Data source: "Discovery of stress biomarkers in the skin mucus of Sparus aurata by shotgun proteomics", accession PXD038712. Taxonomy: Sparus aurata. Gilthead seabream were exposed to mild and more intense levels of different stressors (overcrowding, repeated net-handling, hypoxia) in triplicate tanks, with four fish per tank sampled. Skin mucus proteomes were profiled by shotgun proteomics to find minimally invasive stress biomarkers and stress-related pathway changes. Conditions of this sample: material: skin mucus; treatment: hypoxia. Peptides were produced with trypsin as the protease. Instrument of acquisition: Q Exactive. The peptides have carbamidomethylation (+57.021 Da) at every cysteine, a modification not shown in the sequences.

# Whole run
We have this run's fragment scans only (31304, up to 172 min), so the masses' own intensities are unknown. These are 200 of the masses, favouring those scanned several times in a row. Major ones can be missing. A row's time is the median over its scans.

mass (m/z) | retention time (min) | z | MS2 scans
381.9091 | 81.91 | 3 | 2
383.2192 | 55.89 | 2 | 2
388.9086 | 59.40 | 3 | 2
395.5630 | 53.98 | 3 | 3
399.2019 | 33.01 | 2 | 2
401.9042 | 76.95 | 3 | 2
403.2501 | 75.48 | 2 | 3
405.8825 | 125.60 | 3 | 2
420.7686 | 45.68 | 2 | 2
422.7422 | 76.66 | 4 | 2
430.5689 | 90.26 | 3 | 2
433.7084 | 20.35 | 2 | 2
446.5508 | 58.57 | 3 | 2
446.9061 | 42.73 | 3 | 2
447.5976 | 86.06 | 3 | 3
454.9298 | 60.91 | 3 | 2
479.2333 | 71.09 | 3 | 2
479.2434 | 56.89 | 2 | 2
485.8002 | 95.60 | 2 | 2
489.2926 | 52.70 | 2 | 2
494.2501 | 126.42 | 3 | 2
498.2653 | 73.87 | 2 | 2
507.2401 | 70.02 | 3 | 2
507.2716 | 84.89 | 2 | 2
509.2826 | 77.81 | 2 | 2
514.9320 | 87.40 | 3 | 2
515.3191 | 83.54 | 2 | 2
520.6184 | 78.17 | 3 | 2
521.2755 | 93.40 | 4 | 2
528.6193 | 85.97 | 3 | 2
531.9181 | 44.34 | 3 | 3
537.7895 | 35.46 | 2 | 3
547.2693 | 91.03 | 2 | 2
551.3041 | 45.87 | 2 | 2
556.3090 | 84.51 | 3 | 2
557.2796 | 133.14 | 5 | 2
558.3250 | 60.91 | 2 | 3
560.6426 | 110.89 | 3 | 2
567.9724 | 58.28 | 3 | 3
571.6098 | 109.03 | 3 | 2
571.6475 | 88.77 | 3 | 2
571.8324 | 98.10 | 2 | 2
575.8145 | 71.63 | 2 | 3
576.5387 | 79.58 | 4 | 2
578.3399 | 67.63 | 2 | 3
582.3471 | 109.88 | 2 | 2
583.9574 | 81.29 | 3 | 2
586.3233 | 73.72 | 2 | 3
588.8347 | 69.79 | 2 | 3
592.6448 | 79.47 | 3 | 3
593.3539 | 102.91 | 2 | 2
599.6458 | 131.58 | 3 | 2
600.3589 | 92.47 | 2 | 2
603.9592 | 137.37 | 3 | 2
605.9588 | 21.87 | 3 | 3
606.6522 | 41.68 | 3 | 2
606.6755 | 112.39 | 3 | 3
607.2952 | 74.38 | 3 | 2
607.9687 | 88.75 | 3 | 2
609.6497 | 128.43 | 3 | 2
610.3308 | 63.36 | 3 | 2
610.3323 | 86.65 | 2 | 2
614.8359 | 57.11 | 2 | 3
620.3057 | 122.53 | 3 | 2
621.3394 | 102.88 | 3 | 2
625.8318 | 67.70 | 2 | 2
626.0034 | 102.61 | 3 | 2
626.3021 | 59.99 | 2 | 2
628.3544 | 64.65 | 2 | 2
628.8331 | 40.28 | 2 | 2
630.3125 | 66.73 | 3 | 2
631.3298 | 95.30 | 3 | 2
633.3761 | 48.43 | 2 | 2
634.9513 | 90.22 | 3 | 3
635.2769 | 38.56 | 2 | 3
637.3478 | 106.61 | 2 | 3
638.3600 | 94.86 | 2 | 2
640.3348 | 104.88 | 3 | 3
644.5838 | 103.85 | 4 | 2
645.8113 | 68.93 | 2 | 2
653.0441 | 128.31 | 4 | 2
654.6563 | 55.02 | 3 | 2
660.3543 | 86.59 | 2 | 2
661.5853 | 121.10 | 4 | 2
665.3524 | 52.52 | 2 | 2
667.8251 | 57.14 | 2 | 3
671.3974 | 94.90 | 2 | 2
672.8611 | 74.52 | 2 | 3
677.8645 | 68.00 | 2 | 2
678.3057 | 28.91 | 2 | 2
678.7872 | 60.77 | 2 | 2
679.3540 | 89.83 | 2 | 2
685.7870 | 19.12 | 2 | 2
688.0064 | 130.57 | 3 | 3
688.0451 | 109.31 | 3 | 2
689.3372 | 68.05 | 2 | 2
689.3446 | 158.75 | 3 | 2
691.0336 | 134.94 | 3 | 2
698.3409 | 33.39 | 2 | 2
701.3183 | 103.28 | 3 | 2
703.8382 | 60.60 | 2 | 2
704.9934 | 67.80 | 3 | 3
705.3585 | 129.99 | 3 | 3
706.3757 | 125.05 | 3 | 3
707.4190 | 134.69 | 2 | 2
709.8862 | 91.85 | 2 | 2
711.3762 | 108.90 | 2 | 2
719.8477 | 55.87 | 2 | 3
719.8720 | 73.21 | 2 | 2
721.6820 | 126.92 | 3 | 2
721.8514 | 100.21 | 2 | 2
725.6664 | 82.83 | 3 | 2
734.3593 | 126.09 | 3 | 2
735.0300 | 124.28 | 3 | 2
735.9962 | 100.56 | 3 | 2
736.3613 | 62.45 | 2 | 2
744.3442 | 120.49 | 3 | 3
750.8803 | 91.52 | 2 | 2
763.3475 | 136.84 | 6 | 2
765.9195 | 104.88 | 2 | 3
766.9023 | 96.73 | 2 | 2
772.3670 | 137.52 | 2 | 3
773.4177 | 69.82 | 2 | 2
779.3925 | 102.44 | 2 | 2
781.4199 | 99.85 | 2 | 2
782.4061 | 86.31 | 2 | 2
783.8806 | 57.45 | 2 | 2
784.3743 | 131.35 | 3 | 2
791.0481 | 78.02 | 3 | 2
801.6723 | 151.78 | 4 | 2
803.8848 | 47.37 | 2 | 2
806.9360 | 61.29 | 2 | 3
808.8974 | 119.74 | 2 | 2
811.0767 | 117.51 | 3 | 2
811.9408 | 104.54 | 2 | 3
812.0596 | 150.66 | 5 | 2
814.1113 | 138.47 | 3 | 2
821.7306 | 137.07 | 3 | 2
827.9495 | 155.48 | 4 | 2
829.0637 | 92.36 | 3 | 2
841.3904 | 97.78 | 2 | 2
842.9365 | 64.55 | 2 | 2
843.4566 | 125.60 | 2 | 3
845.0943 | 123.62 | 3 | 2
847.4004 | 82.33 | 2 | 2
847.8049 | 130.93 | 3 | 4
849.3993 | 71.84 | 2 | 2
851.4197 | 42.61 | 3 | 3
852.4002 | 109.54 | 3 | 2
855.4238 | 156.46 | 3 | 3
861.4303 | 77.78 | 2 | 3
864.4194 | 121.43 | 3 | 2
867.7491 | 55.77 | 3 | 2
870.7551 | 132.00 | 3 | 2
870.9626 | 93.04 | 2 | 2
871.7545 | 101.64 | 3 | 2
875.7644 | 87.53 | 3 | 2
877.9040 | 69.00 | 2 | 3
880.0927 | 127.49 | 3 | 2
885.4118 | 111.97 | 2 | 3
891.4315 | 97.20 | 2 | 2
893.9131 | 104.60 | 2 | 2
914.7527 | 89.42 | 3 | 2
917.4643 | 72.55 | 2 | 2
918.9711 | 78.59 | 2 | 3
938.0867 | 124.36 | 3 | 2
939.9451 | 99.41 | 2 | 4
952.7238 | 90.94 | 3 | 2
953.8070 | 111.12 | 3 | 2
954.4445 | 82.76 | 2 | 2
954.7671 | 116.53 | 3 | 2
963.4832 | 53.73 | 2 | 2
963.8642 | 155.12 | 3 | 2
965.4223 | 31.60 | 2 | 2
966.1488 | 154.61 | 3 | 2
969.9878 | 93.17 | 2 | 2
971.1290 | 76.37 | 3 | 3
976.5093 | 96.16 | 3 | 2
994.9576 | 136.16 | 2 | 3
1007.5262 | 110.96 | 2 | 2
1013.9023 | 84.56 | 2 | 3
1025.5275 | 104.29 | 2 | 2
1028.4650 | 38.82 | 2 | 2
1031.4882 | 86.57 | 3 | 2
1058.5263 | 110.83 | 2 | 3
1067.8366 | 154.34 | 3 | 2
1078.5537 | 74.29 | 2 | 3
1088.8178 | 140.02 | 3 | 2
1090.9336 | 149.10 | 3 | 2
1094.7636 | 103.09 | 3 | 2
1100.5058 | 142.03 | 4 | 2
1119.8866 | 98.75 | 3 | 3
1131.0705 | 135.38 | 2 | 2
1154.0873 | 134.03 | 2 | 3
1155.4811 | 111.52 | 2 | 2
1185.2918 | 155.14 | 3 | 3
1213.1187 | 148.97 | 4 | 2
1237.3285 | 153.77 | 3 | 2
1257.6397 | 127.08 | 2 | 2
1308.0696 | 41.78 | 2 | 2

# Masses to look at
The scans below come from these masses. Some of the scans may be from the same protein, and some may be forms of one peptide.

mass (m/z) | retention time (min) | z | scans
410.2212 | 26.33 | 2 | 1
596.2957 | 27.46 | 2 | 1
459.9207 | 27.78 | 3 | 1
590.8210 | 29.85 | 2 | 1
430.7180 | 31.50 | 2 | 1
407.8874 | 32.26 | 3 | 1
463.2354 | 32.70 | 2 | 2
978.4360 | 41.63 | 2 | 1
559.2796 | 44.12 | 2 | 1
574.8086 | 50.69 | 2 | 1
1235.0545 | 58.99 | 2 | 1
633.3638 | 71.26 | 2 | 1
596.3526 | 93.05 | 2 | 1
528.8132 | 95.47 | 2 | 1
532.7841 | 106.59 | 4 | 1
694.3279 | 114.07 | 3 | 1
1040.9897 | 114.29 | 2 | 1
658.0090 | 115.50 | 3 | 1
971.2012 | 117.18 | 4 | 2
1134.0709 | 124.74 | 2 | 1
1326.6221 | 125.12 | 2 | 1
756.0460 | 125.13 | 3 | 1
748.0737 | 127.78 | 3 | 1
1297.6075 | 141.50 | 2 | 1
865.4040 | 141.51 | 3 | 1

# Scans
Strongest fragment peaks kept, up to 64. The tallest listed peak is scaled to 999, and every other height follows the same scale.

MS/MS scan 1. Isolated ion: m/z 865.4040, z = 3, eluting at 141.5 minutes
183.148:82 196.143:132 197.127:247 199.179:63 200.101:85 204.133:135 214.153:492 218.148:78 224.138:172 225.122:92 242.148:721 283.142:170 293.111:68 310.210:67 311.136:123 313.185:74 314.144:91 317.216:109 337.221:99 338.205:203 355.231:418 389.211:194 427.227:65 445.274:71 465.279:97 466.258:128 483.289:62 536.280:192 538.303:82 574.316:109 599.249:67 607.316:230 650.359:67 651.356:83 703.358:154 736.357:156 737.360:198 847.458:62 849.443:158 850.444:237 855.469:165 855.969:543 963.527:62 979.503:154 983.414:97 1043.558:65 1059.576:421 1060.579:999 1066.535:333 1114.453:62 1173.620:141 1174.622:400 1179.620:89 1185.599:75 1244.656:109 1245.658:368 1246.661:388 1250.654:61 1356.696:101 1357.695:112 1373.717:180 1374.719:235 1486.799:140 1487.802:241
Candidate: YFTQGNSANMTEALSLYEEQLGK, probable, 90%
Assignments: 204.133 y2; 283.142 a2; 311.136 b2; 317.216 y3; 445.274 y4; 574.316 y5; 703.358 y6; 979.503 y8; 983.414 b9; 1066.535 y9; 1114.453 b10; 1179.620 y10; 1250.654 y11

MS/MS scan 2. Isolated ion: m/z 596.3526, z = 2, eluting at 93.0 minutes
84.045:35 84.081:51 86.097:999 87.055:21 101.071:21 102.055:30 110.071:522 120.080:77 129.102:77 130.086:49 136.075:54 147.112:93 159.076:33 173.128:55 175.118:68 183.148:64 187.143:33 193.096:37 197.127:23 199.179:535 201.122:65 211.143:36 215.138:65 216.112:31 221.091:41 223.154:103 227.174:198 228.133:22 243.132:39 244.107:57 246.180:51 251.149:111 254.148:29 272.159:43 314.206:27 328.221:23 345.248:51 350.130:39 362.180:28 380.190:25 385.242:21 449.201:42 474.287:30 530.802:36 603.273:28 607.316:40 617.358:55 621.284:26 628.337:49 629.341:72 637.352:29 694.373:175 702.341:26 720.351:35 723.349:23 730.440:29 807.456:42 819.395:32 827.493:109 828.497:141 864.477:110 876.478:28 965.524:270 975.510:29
Candidate: LLTGLGYEVVK, confident, 99%
Assignments: 84.045 immonium E-H2O; 84.081 immonium K-NH3; 86.097 immonium L/I; 102.055 immonium E; 129.102 y1-H2O; 130.086 y1-NH3; 136.075 immonium Y; 147.112 y1; 159.076 internal-TG; 187.143 internal-LT-CO; 193.096 internal-GY-CO; 197.127 internal-LT-H2O; 199.179 a2; 215.138 internal-LT; 221.091 internal-GY; 227.174 b2; 228.133 internal-GLG; 246.180 y2; 254.148 internal-LTG-H2O; 272.159 internal-LTG; 328.221 b3; 345.248 y3; 350.130 internal-GYE; 385.242 b4; 449.201 internal-GYEV; 474.287 y4; 530.802 y10-H2O^2+; 637.352 y5; 694.373 y6; 807.456 y7; 864.477 y8; 965.524 y9
Another precursor seems to contribute: HLEINPDHPIVETLR, charge 3, m/z 594.99; its peaks: 175.118 y1; 251.149 b2; 380.190 b3; 607.316 b5; 617.358 y5; 730.440 y6; 819.395 b7; 827.493 y7

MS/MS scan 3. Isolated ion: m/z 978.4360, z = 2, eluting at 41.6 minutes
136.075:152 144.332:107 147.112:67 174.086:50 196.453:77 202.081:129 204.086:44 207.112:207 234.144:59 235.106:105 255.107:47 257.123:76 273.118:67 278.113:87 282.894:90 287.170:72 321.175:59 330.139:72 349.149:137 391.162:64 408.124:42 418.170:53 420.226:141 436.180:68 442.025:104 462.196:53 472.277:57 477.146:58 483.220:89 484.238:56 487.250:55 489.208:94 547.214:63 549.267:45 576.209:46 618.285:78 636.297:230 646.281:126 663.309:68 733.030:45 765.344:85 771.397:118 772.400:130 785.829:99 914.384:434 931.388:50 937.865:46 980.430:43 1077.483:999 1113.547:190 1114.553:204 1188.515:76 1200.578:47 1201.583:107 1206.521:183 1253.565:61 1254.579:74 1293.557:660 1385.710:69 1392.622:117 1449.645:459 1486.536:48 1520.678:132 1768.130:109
Candidate: AYNSAGVSEPSQESECIK, confident, 99%
Assignments: 136.075 immonium Y; 147.112 y1; 174.086 internal-NS-CO; 202.081 internal-NS; 207.112 a2; 235.106 b2; 255.107 internal-NSA-H2O; 273.118 internal-NSA; 278.113 internal-YN; 330.139 internal-NSAG; 349.149 b3; 418.170 b4-H2O; 420.226 y3; 436.180 b4; 489.208 b5-H2O; 547.214 b6-NH3; 549.267 y4; 618.285 y5-H2O; 636.297 y5; 646.281 b7-NH3; 663.309 b7; 765.344 y6; 980.430 y8; 1077.483 y9; 1188.515 y10-H2O; 1206.521 y10; 1293.557 y11; 1392.622 y12; 1449.645 y13; 1520.678 y14

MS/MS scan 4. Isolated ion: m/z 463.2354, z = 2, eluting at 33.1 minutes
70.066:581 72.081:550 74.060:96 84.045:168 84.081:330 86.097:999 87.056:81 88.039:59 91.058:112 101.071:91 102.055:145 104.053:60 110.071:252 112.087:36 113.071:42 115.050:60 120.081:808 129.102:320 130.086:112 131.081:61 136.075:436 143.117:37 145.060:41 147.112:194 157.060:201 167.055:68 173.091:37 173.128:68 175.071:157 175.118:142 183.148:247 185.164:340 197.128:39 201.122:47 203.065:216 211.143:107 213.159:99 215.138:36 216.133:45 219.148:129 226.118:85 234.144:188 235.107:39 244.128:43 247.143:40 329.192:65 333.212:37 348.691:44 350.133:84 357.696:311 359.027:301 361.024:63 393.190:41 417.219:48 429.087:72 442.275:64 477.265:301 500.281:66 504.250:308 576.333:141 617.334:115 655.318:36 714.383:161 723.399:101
Candidate: SDFVGSVSK, confident, 99%
Assignments: 72.081 immonium V; 84.081 immonium K-NH3; 88.039 immonium D; 120.081 immonium F; 129.102 y1-H2O; 130.086 y1-NH3; 147.112 y1; 175.071 a2; 203.065 b2; 216.133 y2-H2O; 226.118 internal-VGS-H2O; 234.144 y2; 244.128 internal-VGS; 333.212 y3; 350.133 b3; 477.265 y5; 576.333 y6; 723.399 y7

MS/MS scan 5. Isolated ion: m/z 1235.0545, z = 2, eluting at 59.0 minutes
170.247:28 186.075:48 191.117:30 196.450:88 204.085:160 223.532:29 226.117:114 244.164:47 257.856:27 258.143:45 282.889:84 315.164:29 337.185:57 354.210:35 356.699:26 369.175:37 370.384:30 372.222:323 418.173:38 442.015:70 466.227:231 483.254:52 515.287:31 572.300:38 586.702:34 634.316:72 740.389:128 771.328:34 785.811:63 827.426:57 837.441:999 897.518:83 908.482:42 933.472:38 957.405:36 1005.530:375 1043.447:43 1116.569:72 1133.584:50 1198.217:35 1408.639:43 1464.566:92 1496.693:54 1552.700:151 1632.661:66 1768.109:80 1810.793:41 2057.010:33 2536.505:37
Candidate: LGLSCEEQGSCDQPAPPAAEPQK, probable, 90%
Assignments: 226.117 internal-QP; 258.143 y2-NH3; 337.185 internal-APPA; 354.210 y3-H2O; 369.175 internal-PAAE; 372.222 y3; 418.173 internal-GLSC; 466.227 internal-PPAAE; 483.254 y4-H2O; 572.300 y5; 740.389 y7; 771.328 b7-H2O; 837.441 y8; 908.482 y9; 1005.530 y10; 1043.447 b10-H2O; 1116.569 y11-NH3; 1133.584 y11; 1408.639 y13; 1464.566 b13; 1552.700 y15; 1632.661 b15

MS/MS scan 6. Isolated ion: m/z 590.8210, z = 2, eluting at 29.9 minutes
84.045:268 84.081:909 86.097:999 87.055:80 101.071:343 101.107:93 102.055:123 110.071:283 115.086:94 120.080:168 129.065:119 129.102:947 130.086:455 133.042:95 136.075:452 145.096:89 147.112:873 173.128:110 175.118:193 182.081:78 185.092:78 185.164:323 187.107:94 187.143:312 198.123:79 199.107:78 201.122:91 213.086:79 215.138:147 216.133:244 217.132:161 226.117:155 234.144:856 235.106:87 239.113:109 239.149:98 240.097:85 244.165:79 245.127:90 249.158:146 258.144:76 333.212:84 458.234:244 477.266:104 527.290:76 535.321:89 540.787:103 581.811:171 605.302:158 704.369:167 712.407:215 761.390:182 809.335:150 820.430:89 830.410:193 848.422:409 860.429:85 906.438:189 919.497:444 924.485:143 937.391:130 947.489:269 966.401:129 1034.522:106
Compared with scan 4, this peptide measures about 255.17 Da heavier. Recurring here: that scan's y1, y2, y3 and y5. Shifted by that mass: that scan's b2 to 458.234 (b4 here), b3 to 605.302 (b5 here).
Candidate: VRSDFVGSVSK, confident, 99%
Assignments: 84.081 immonium K-NH3; 101.107 immonium K; 120.080 immonium F; 129.102 y1-H2O; 130.086 y1-NH3; 147.112 y1; 216.133 y2-H2O; 234.144 y2; 239.149 b2-NH3; 333.212 y3; 458.234 b4; 477.266 y5; 581.811 p-H2O^2+; 605.302 b5; 704.369 b6; 761.390 b7; 820.430 a8; 830.410 b8-H2O; 848.422 b8; 919.497 a9; 947.489 b9; 1034.522 b10

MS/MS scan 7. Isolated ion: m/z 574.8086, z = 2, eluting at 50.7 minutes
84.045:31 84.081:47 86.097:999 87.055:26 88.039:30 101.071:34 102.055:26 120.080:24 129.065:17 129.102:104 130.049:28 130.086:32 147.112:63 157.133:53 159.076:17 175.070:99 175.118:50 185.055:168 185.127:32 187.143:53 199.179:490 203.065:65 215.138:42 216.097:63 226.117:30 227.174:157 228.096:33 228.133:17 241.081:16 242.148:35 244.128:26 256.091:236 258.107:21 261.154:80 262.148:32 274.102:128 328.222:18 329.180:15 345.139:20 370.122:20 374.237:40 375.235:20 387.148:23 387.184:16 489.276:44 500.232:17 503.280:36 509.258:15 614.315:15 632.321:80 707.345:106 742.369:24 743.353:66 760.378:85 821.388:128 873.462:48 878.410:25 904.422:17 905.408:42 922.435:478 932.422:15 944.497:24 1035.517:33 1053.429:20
Candidate: IITNMSNLSR, confident, 99%
Assignments: 86.097 immonium L/I; 87.055 immonium N; 175.118 y1; 187.143 internal-IT-CO; 199.179 a2; 215.138 internal-IT; 216.097 internal-TN; 227.174 b2; 228.133 internal-NL; 262.148 y2; 328.222 b3; 329.180 internal-ITN; 375.235 y3; 489.276 y4; 509.258 y9-H2O^2+; 707.345 y6; 821.388 y7; 904.422 y8-H2O; 905.408 y8-NH3; 922.435 y8; 1035.517 y9
Another precursor seems to contribute: DSALQEELNK, charge 2, m/z 573.79; its peaks: 147.112 y1; 203.065 b2; 261.154 y2; 274.102 b3; 374.237 y3; 387.184 b4; 503.280 y4; 632.321 y5; 760.378 y6; 873.462 y7; 944.497 y8

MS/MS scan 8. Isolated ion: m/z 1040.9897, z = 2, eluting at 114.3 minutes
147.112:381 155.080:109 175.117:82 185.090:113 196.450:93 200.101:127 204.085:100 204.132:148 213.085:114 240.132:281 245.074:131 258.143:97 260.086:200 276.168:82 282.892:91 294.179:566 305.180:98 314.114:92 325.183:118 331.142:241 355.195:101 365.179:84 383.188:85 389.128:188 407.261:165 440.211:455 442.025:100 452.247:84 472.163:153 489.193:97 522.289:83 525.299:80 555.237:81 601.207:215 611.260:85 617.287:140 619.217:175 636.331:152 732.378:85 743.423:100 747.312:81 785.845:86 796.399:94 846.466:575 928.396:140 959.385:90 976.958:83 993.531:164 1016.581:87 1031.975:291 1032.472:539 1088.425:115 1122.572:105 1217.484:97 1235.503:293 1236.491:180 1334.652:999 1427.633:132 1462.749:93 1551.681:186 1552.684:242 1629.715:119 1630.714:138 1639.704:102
Candidate: ETSGDEKPDEFPINDIFK, confident, 99%
Assignments: 147.112 y1; 213.085 b2-H2O; 240.132 internal-EK-H2O; 245.074 internal-DE; 258.143 internal-EK; 260.086 internal-SGD; 276.168 y2-H2O; 294.179 y2; 325.183 internal-PIN; 355.195 internal-EKP; 389.128 internal-SGDE; 407.261 y3; 440.211 internal-PIND; 472.163 b5-H2O; 489.193 internal-PDEF; 522.289 y4; 601.207 b6-H2O; 619.217 b6; 636.331 y5; 747.312 b7; 796.399 y13^2+; 846.466 y7; 959.385 b9; 993.531 y8; 1031.975 p-H2O^2+; 1032.472 p-NH3^2+; 1088.425 b10; 1122.572 y9; 1217.484 b11-H2O; 1235.503 b11; 1334.652 y11; 1427.633 b13-H2O; 1462.749 y12

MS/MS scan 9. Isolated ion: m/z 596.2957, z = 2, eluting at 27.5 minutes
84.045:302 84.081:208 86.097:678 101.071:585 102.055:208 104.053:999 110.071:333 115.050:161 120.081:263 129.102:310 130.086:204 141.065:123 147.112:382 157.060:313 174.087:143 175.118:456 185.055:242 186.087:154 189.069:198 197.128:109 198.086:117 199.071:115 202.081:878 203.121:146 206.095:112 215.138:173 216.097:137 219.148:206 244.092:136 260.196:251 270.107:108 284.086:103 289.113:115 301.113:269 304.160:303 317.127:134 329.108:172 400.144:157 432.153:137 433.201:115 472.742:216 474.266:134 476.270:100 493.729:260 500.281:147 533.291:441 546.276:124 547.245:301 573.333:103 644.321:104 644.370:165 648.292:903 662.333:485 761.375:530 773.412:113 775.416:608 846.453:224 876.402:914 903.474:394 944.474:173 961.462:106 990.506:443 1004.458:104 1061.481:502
Candidate: SNSGALEGSEIK, confident, 99%
Assignments: 84.045 immonium E-H2O; 84.081 immonium K-NH3; 86.097 immonium L/I; 102.055 immonium E; 129.102 y1-H2O; 130.086 y1-NH3; 147.112 y1; 174.087 a2; 185.055 b2-NH3; 198.086 internal-SGA-H2O; 202.081 b2; 216.097 internal-SGA; 260.196 y2; 289.113 b3; 329.108 b4-NH3; 400.144 b5-NH3; 476.270 y4; 533.291 y5; 644.321 y6-H2O; 662.333 y6; 775.416 y7; 846.453 y8; 903.474 y9; 990.506 y10
Another precursor seems to contribute: MGQDLTNEER, charge 2, m/z 596.77; its peaks: 175.118 y1; 189.069 b2; 304.160 y2; 317.127 b3; 432.153 b4; 433.201 y3; 547.245 y4; 648.292 y5; 761.375 y6; 876.402 y7; 1004.458 y8; 1061.481 y9

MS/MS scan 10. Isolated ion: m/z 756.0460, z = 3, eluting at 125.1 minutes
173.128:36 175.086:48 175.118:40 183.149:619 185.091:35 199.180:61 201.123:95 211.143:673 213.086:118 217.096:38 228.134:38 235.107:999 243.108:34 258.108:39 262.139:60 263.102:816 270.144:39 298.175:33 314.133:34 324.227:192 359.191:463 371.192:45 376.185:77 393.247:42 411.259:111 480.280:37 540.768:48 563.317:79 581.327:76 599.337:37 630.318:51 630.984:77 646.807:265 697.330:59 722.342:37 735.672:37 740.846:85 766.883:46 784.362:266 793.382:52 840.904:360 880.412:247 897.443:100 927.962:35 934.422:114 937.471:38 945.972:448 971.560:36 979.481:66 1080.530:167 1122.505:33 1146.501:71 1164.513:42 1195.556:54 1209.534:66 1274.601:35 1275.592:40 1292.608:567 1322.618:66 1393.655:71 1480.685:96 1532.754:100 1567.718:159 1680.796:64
Candidate: DFIPLLSSTPDTVSYRDPDK, confident, 99%
Assignments: 173.128 internal-LS-CO; 183.149 internal-IP-CO; 185.091 internal-PD-CO; 201.123 internal-LS; 211.143 internal-IP; 213.086 internal-PD; 235.107 a2; 262.139 y2; 263.102 b2; 314.133 internal-TPD; 324.227 internal-IPL; 359.191 y3; 376.185 b3; 411.259 internal-PLLS; 540.768 y9^2+; 599.337 internal-PLLSST; 630.318 y5; 630.984 y17^3+; 646.807 y11^2+; 697.330 y12^2+; 740.846 y13^2+; 784.362 y14^2+; 793.382 y6; 840.904 y15^2+; 880.412 y7; 897.443 y16^2+; 945.972 y17^2+; 979.481 y8; 1080.530 y9; 1195.556 y10; 1274.601 y11-H2O; 1275.592 y11-NH3; 1292.608 y11; 1393.655 y12; 1480.685 y13; 1567.718 y14; 1680.796 y15

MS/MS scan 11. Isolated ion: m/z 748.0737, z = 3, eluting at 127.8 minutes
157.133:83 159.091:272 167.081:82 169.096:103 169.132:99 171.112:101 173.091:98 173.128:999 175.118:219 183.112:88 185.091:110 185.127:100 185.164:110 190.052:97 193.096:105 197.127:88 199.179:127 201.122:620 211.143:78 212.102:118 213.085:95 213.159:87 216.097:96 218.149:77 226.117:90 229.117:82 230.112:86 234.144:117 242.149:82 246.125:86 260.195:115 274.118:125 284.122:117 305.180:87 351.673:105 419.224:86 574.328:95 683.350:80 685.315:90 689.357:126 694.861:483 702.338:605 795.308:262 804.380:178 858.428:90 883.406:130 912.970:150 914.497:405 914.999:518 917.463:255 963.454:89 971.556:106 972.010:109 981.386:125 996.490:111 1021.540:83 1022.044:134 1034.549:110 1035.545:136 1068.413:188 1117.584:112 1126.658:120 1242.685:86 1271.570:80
Candidate: SIVDPLVRVEIYGVPADNASK, probable, 90%
Assignments: 173.128 a2; 183.112 b2-H2O; 201.122 b2; 234.144 y2; 284.122 internal-PAD; 305.180 y3; 351.673 y7^2+; 419.224 y4; 685.315 y7-NH3; 702.338 y7; 858.428 y9; 914.497 y17^2+; 914.999 y17^2+ M+1; 972.010 y18^2+; 1021.540 y19^2+; 1022.044 y19^2+ M+1

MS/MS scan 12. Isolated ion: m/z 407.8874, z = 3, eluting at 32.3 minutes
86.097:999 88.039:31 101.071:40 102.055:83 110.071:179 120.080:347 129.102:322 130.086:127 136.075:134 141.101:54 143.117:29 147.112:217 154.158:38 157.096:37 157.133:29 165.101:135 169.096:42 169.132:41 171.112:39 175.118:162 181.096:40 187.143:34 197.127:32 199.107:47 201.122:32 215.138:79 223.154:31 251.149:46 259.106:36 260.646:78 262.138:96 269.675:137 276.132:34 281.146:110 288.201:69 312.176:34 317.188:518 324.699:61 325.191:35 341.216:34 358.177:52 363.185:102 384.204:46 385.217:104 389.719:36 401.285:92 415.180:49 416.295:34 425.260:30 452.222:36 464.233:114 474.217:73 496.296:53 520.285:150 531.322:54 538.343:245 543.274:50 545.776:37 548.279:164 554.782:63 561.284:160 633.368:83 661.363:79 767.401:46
Candidate: IDRYLPTTDK, confident, 99%
Assignments: 86.097 immonium L/I; 88.039 immonium D; 129.102 y1-H2O; 130.086 y1-NH3; 136.075 immonium Y; 147.112 y1; 201.122 a2; 262.138 y2; 281.146 y5^2+; 363.185 y3; 385.217 b3; 415.180 internal-PTTD; 464.233 y4; 520.285 a4; 543.274 y5-H2O; 545.776 y9-H2O^2+; 548.279 b4; 554.782 y9^2+; 561.284 y5; 633.368 a5; 661.363 b5

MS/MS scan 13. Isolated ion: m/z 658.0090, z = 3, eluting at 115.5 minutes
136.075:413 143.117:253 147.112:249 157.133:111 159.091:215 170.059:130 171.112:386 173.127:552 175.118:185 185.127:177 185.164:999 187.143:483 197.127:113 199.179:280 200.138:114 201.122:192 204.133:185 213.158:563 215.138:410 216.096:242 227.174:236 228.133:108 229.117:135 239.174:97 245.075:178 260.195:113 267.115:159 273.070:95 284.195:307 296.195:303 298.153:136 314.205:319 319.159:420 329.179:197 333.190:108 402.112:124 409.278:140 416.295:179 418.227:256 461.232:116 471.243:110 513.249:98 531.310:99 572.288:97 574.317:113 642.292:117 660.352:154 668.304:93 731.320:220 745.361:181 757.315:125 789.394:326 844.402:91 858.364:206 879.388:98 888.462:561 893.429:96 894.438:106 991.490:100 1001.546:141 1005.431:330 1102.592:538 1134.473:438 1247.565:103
Candidate: VALLITNIEFTDESHNR, confident, 99%
Assignments: 143.117 a2; 171.112 b2; 175.118 y1; 284.195 b3; 513.249 y4; 642.292 y5; 757.315 y6; 858.364 y7; 1005.431 y8; 1134.473 y9; 1247.565 y10

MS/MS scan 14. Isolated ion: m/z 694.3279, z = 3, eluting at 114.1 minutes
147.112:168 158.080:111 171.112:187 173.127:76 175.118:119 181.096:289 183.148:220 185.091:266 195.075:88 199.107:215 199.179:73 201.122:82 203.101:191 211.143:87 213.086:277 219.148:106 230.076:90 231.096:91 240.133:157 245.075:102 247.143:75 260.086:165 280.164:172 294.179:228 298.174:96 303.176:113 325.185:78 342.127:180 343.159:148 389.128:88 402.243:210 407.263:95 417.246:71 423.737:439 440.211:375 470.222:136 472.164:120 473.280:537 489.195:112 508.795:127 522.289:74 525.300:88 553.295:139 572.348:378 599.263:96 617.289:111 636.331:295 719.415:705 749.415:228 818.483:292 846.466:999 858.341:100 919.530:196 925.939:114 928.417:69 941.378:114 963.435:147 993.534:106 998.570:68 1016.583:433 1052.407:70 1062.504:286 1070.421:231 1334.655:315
The same neutral mass as scan 8, at another charge and at about the same time. Shared peaks include scan 8's y1, y2, y3, y4, y5, y7, y8 and y11.
Candidate: ETSGDEKPDEFPINDIFK, confident, 99%
Assignments: 147.112 y1; 203.101 a2; 213.086 b2-H2O; 231.096 b2; 260.086 internal-SGD; 294.179 y2; 325.185 internal-PIN; 342.127 internal-PDE; 343.159 internal-IND; 389.128 internal-SGDE; 407.263 y3; 423.737 y7^2+; 440.211 internal-PIND; 470.222 internal-DEKP; 472.164 b5-H2O; 489.195 internal-PDEF; 522.289 y4; 553.295 internal-PINDI; 636.331 y5; 749.415 y6; 846.466 y7; 925.939 y16^2+; 941.378 b9-H2O; 993.534 y8; 1070.421 b10-H2O; 1334.655 y11
Another precursor seems to contribute: IKAEYEGDGVPTVFVAVAGR, charge 3, m/z 693.37; its peaks: 175.118 y1; 303.176 y3; 402.243 y4; 473.280 y5; 572.348 y6; 719.415 y7; 818.483 y8; 919.530 y9; 963.435 b9; 1016.583 y10; 1062.504 b10

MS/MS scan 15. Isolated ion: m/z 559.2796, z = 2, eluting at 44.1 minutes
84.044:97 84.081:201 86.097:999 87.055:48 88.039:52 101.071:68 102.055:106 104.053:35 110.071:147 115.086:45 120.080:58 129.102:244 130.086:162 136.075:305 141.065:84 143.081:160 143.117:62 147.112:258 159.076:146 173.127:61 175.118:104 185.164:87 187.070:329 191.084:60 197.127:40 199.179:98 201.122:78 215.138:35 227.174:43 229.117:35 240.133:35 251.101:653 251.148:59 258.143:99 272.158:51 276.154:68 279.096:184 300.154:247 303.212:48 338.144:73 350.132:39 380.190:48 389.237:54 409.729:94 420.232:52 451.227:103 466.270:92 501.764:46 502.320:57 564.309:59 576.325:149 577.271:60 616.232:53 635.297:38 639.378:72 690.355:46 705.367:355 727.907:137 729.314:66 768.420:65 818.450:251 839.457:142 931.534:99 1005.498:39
Candidate: DYAEHLIEK, confident, 99%
Assignments: 84.044 immonium E-H2O; 84.081 immonium K-NH3; 86.097 immonium L/I; 88.039 a1; 102.055 immonium E; 110.071 immonium H; 129.102 y1-H2O; 130.086 y1-NH3; 136.075 immonium Y; 147.112 y1; 199.179 internal-LI-CO; 227.174 internal-LI; 251.101 a2; 251.148 internal-HL; 258.143 y2-H2O; 276.154 y2; 279.096 b2; 338.144 internal-AEH; 350.132 b3; 380.190 internal-EHL; 389.237 y3; 420.232 y7^2+; 451.227 internal-AEHL; 501.764 y8^2+; 502.320 y4; 616.232 b5; 639.378 y5; 729.314 b6; 768.420 y6; 839.457 y7
Another precursor seems to contribute: GELLECIRK, charge 2, m/z 559.30; its peaks: 187.070 b2; 300.154 b3; 303.212 y2; 576.325 y4; 705.367 y5; 818.450 y6; 931.534 y7

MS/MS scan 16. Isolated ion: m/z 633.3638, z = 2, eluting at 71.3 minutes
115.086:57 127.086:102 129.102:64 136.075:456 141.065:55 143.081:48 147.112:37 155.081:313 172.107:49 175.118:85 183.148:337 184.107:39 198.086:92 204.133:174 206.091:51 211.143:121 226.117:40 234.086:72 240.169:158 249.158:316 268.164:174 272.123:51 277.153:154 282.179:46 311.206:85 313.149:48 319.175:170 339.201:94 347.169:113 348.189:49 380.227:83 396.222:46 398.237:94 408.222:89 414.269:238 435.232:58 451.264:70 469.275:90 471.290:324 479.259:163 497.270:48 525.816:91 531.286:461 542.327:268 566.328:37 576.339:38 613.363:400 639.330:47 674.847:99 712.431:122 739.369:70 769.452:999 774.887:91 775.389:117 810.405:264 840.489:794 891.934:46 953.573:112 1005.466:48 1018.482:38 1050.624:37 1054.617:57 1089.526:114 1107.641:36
Candidate: GTGPIAGVAAGPLGK, likely, 75%
Assignments: 115.086 internal-AA-CO; 127.086 internal-GP-CO; 129.102 y1-H2O; 141.065 b2-H2O; 143.081 internal-AA; 147.112 y1; 155.081 internal-GP; 183.148 internal-PI-CO; 198.086 b3-H2O; 204.133 y2; 211.143 internal-PI; 226.117 internal-AGP; 268.164 internal-GPI; 282.179 internal-PIA; 313.149 b4; 339.201 internal-GPIA; 408.222 b5-H2O; 414.269 y4; 469.275 a6; 471.290 y5; 479.259 b6-H2O; 497.270 b6; 525.816 y12^2+; 542.327 y6; 613.363 y7; 712.431 y8; 769.452 y9; 840.489 y10; 953.573 y11; 1050.624 y12; 1107.641 y13

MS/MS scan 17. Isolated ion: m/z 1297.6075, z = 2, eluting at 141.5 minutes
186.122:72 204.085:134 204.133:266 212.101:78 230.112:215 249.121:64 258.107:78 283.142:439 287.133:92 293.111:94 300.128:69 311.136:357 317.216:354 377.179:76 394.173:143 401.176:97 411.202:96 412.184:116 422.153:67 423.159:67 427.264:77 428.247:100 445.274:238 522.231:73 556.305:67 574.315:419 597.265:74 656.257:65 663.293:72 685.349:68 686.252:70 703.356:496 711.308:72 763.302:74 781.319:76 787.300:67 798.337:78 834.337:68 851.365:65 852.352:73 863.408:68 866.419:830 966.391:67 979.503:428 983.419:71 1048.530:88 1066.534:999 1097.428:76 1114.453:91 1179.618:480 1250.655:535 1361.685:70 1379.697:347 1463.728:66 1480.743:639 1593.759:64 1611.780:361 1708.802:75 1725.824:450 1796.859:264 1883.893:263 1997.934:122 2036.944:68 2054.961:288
The same neutral mass as scan 1, in a different charge state and at about the same time. The peaks in common include scan 1's y3, y4, y5, y6, y8, y9, y10 and y11.
Candidate: YFTQGNSANMTEALSLYEEQLGK, confident, 99%
Assignments: 186.122 y2-H2O; 204.133 y2; 212.101 internal-TQ-H2O; 230.112 internal-TQ; 249.121 internal-FT; 258.107 internal-EQ; 283.142 a2; 287.133 internal-TQG; 293.111 internal-YE; 300.128 internal-QGN; 311.136 b2; 317.216 y3; 377.179 internal-FTQ; 394.173 b3-H2O; 401.176 internal-TQGN; 412.184 b3; 422.153 internal-YEE; 427.264 y4-H2O; 428.247 y4-NH3; 445.274 y4; 522.231 b4-H2O; 556.305 y5-H2O; 574.315 y5; 597.265 b5; 685.349 y6-H2O; 703.356 y6; 711.308 b6; 798.337 b7; 851.365 b8-H2O; 852.352 b8-NH3; 863.408 y15^2+; 866.419 y7; 966.391 b9-NH3; 979.503 y8; 983.419 b9; 1048.530 y9-H2O; 1066.534 y9; 1097.428 b10-NH3; 1114.453 b10; 1179.618 y10; 1250.655 y11; 1361.685 y12-H2O; 1379.697 y12; 1463.728 y13-NH3; 1480.743 y13; 1593.759 y14-H2O; 1611.780 y14; 1708.802 y15-NH3; 1725.824 y15; 1796.859 y16; 1883.893 y17; 1997.934 y18; 2036.944 y19-H2O; 2054.961 y19

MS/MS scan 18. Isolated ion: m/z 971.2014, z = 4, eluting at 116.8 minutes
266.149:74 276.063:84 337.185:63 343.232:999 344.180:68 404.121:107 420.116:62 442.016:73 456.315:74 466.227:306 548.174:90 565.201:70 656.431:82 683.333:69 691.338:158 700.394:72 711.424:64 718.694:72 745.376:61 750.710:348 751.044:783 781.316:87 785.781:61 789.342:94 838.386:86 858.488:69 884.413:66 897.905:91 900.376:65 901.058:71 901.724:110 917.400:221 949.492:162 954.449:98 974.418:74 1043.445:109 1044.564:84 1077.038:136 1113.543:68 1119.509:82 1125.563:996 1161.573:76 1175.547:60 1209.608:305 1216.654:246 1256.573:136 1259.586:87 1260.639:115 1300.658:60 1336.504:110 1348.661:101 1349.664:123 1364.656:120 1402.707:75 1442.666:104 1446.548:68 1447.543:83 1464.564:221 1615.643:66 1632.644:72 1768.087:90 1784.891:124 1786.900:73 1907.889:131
Relative to scan 5, the neutral mass is about 1412.68 Da heavier. The peaks in common include that scan's b13 and b15. Shifted by that mass: scan 5's y3 to 1784.891 (y15 here).
Candidate: LGLSCEEQGSCDQPAPPAAEPQKEEEWSDSLIPVK, probable, 90%
Assignments: 266.149 internal-PAP; 276.063 internal-CD; 337.185 internal-APPA; 343.232 y3; 404.121 internal-CDQ; 420.116 internal-GSCD; 456.315 y4; 466.227 internal-PPAAE; 656.431 y6; 750.710 y20^3+; 751.044 y20^3+ M+1; 789.342 b7; 858.488 y8; 900.376 b8-NH3; 917.400 b8; 974.418 b9; 1043.445 b10-H2O; 1044.564 y9; 1077.038 y19^2+; 1125.563 y20^2+; 1209.608 y22^2+; 1336.504 b12; 1446.548 b13-H2O; 1447.543 b13-NH3; 1464.564 b13; 1632.644 b15; 1784.891 y15

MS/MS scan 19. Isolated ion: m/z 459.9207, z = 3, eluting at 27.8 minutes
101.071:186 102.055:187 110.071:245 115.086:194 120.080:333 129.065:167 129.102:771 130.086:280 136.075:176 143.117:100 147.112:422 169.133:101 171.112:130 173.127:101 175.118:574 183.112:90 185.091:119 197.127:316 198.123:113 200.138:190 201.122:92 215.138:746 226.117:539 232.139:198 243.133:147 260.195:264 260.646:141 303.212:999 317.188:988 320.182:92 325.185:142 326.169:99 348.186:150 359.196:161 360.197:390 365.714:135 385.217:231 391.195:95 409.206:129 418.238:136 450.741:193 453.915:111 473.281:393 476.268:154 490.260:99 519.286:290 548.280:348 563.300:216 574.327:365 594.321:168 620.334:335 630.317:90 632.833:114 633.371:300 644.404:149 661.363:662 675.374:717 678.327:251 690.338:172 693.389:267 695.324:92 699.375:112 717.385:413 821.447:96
Against scan 12, the neutral mass is about 156.10 Da heavier. The peaks in common include that scan's b3, b4 and b5. Shifted by that mass: scan 12's y1 to 303.212 (y2 here), y2 to 418.238 (y3 here), y3 to 519.286 (y4 here), y4 to 620.334 (y5 here), y5 to 717.385 (y6 here).
Candidate: IDRYLPTTDKR, confident, 99%
Assignments: 136.075 immonium Y; 175.118 y1; 201.122 a2; 303.212 y2; 359.196 y6^2+; 385.217 b3; 418.238 y3; 453.915 p-H2O^3+; 519.286 y4; 548.280 b4; 620.334 y5; 632.833 y10^2+; 633.371 a5; 661.363 b5; 699.375 y6-H2O; 717.385 y6

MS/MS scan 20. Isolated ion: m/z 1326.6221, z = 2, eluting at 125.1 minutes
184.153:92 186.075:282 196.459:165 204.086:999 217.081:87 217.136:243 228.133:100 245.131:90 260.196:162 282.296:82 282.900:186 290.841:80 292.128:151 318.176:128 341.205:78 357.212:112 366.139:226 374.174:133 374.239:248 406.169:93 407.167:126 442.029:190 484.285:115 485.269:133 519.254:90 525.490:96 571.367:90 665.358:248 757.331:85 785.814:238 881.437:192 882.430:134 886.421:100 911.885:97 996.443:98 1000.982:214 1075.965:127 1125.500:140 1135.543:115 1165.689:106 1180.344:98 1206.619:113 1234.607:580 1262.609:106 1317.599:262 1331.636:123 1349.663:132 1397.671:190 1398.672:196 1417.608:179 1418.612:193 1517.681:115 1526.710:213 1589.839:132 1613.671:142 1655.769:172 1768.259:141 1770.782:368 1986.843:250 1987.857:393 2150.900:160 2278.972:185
Candidate: MIEYDIDRVVYEEDSEYQNIK via the M+1 peak, confident, 99%
Assignments: 217.136 a2; 245.131 b2; 260.196 y2; 357.212 y3-NH3; 374.174 b3; 374.239 y3; 406.169 internal-YQN; 484.285 y4-H2O; 485.269 y4-NH3; 519.254 internal-YQNI; 665.358 y5; 881.437 y7; 886.421 y14^2+; 1125.500 y9; 1135.543 b9; 1206.619 a10; 1234.607 b10; 1317.599 p-NH3^2+; 1397.671 b11; 1398.672 b11 M+1; 1417.608 y11; 1418.612 y11 M+1; 1526.710 b12; 1655.769 b13; 1770.782 b14; 1986.843 b16; 1987.857 b16 M+1

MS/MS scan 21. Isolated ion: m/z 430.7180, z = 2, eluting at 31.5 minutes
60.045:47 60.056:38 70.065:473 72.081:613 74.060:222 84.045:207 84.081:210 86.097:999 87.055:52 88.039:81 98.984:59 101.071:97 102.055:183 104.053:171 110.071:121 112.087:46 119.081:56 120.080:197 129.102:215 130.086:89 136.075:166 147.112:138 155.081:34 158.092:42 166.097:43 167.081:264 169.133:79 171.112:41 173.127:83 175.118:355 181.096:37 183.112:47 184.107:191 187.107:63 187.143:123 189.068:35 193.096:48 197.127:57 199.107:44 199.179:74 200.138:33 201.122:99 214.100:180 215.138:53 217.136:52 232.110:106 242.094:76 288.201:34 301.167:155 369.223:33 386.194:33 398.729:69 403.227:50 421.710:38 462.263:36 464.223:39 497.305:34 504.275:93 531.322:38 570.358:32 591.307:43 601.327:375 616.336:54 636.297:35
Candidate: QMPTIDR, probable, 95%
Assignments: 70.065 immonium P; 74.060 immonium T; 84.045 immonium Q-NH3; 86.097 immonium L/I; 88.039 immonium D; 101.071 a1; 104.053 immonium M; 112.087 immonium R-NH3; 158.092 y1-NH3; 175.118 y1; 232.110 a2; 242.094 b2-H2O; 301.167 y5^2+; 403.227 y3; 421.710 p-H2O^2+; 504.275 y4; 601.327 y5

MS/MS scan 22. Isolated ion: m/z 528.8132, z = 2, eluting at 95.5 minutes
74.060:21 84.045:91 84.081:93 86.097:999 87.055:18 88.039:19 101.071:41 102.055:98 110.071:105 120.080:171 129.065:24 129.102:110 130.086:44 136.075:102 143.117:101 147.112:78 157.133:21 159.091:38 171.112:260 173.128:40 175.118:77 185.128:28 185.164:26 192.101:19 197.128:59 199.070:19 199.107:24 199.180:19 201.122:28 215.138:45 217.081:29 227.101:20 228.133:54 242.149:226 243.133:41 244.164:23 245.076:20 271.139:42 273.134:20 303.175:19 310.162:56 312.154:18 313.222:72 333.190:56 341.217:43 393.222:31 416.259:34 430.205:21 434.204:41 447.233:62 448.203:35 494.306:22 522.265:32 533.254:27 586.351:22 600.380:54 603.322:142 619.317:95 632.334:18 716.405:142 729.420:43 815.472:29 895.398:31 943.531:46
Candidate: LGAVLGVNWK, confident, 99%
Assignments: 84.081 immonium K-NH3; 86.097 immonium L/I; 87.055 immonium N; 101.071 internal-GA-CO; 129.065 internal-GA; 129.102 y1-H2O; 130.086 y1-NH3; 143.117 a2; 147.112 y1; 159.091 immonium W; 171.112 b2; 228.133 internal-GAV; 242.149 b3; 271.139 internal-GVN; 313.222 a4; 333.190 y2; 341.217 b4; 430.205 y3-NH3; 447.233 y3; 603.322 y5; 716.405 y6; 815.472 y7; 943.531 y9

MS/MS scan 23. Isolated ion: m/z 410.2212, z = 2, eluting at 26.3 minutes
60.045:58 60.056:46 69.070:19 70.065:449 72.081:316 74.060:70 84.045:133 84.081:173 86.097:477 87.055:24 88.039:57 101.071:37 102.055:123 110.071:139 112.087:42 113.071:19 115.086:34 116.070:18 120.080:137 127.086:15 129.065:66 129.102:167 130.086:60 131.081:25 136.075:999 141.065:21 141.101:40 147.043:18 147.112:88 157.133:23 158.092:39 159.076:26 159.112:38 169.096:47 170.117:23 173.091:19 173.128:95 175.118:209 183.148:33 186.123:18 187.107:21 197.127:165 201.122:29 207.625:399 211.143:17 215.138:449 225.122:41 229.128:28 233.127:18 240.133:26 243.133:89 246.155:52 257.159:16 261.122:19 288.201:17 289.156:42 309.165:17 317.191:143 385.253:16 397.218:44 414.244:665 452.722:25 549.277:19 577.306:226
Candidate: EIYPAAR, confident, 98%
Assignments: 70.065 immonium P; 84.045 immonium E-H2O; 86.097 immonium L/I; 102.055 a1; 112.087 immonium R-NH3; 136.075 immonium Y; 141.101 internal-PA-CO; 158.092 y1-NH3; 169.096 internal-PA; 175.118 y1; 207.625 y4^2+; 215.138 a2; 225.122 b2-H2O; 229.128 y2-NH3; 233.127 internal-YP-CO; 240.133 internal-PAA; 243.133 b2; 246.155 y2; 261.122 internal-YP; 289.156 y5^2+; 317.191 y3; 397.218 y4-NH3; 414.244 y4; 577.306 y5

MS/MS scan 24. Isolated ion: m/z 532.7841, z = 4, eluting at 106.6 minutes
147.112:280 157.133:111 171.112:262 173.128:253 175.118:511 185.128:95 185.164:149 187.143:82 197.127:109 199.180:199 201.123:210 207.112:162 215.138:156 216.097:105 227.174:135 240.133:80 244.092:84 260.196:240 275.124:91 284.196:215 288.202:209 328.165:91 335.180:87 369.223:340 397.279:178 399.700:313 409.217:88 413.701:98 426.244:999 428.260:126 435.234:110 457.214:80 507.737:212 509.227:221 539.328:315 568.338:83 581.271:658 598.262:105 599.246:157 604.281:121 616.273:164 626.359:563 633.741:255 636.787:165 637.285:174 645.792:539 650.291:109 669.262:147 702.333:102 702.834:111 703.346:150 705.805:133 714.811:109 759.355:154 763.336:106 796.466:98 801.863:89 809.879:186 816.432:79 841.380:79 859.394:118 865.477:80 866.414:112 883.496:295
Relative to scan 13, the neutral mass is about 156.10 Da heavier. The peaks in common include that scan's b2, b3 and y1.
Candidate: VALLITNIEFTDESHNRR, confident, 99%
Assignments: 171.112 b2; 175.118 y1; 284.196 b3; 335.180 y5^2+; 397.279 b4; 399.700 y6^2+; 457.214 y7^2+; 507.737 y8^2+; 581.271 y9^2+; 636.787 y10-H2O^2+; 637.285 y10-NH3^2+; 645.792 y10^2+; 702.333 y11^2+; 702.834 y11^2+ M+1; 759.355 y12^2+; 809.879 y13^2+; 866.414 y14^2+

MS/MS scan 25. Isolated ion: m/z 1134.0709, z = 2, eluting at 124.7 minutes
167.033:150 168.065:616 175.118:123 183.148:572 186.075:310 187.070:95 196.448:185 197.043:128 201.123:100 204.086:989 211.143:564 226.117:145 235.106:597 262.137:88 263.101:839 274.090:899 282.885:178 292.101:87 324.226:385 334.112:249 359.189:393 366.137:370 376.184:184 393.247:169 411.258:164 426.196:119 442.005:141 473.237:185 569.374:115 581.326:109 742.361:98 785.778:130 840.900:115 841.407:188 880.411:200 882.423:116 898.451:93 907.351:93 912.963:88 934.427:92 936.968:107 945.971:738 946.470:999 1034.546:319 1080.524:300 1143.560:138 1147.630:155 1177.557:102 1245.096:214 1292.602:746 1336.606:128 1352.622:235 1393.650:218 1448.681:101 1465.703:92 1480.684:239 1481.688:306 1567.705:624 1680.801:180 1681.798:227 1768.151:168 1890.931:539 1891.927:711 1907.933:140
Candidate: DFIPLLSSTPDTVSYRDPDK via the M+1 peak, confident, 99%
Assignments: 235.106 a2; 262.137 y2; 263.101 b2; 324.226 internal-IPL; 359.189 y3; 376.184 b3; 411.258 internal-PLLS; 473.237 b4; 840.900 y15^2+; 841.407 y15^2+ M+1; 880.411 y7; 936.968 y17-H2O^2+; 945.971 y17^2+; 946.470 y17^2+ M+1; 1080.524 y9; 1292.602 y11; 1393.650 y12; 1480.684 y13; 1481.688 y13 M+1; 1567.705 y14; 1680.801 y15; 1681.798 y15 M+1; 1890.931 y17; 1891.927 y17 M+1; 1907.933 b17

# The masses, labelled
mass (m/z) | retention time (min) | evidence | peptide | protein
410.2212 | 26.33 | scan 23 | EIYPAAR | casp1
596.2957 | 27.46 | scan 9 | SNSGALEGSEIK | PLCD1
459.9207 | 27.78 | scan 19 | IDRYLPTTDKR | SMS
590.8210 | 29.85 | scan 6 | VRSDFVGSVSK | casp1
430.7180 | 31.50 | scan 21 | QMPTIDR | casp1
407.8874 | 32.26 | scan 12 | IDRYLPTTDK | SMS
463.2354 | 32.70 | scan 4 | SDFVGSVSK | casp1
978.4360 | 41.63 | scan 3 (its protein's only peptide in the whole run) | AYNSAGVSEPSQESECIK | Myosin light chain kinase, smooth muscle-like (A0A671YL83) (rests on one peptide)
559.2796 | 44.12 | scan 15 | DYAEHLIEK | PLCD1
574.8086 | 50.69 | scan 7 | IITNMSNLSR | PLCD1
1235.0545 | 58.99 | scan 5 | LGLSCEEQGSCDQPAPPAAEPQK | casp1
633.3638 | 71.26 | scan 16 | GTGPIAGVAAGPLGK (uncertain) | -
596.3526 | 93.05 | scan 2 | LLTGLGYEVVK | casp1
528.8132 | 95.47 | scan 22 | LGAVLGVNWK | casp1
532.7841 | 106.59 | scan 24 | VALLITNIEFTDESHNRR | casp1
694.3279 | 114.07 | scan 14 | ETSGDEKPDEFPINDIFK | casp1
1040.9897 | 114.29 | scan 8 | ETSGDEKPDEFPINDIFK | casp1
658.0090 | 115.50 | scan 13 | VALLITNIEFTDESHNR | casp1
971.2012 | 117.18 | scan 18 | LGLSCEEQGSCDQPAPPAAEPQKEEEWSDSLIPVK | casp1
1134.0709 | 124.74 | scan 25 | DFIPLLSSTPDTVSYRDPDK via the M+1 peak | casp1
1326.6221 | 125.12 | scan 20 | MIEYDIDRVVYEEDSEYQNIK via the M+1 peak | SMS
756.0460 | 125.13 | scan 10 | DFIPLLSSTPDTVSYRDPDK | casp1
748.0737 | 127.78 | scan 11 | SIVDPLVRVEIYGVPADNASK | PLCD1
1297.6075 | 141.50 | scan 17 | YFTQGNSANMTEALSLYEEQLGK | SMS
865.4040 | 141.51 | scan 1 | YFTQGNSANMTEALSLYEEQLGK | SMS

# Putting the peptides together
- Scans 1, 12, 17, 19 and 20: 4 peptides of Spermine synthase (SMS, A0A671TST9). These scans cover residues 117-148 and 309-331 of its 360 residues.
- Scans 2, 4, 5, 6, 8, 10, 13, 14, 18, 21, 22, 23, 24 and 25: 12 peptides of Caspase-1 (casp1, A8E0J8). These scans cover residues 9-19, 87-121, 133-139, 146-163, 175-185, 223-232, 234-251, 323-342 and 384-390 of its 403 residues.
- Scans 7, 9, 11 and 15: 4 peptides of Phosphoinositide phospholipase C (PLCD1, A0A671XE11). These scans cover residues 159-168, 217-228, 274-282 and 676-696 of its 784 residues.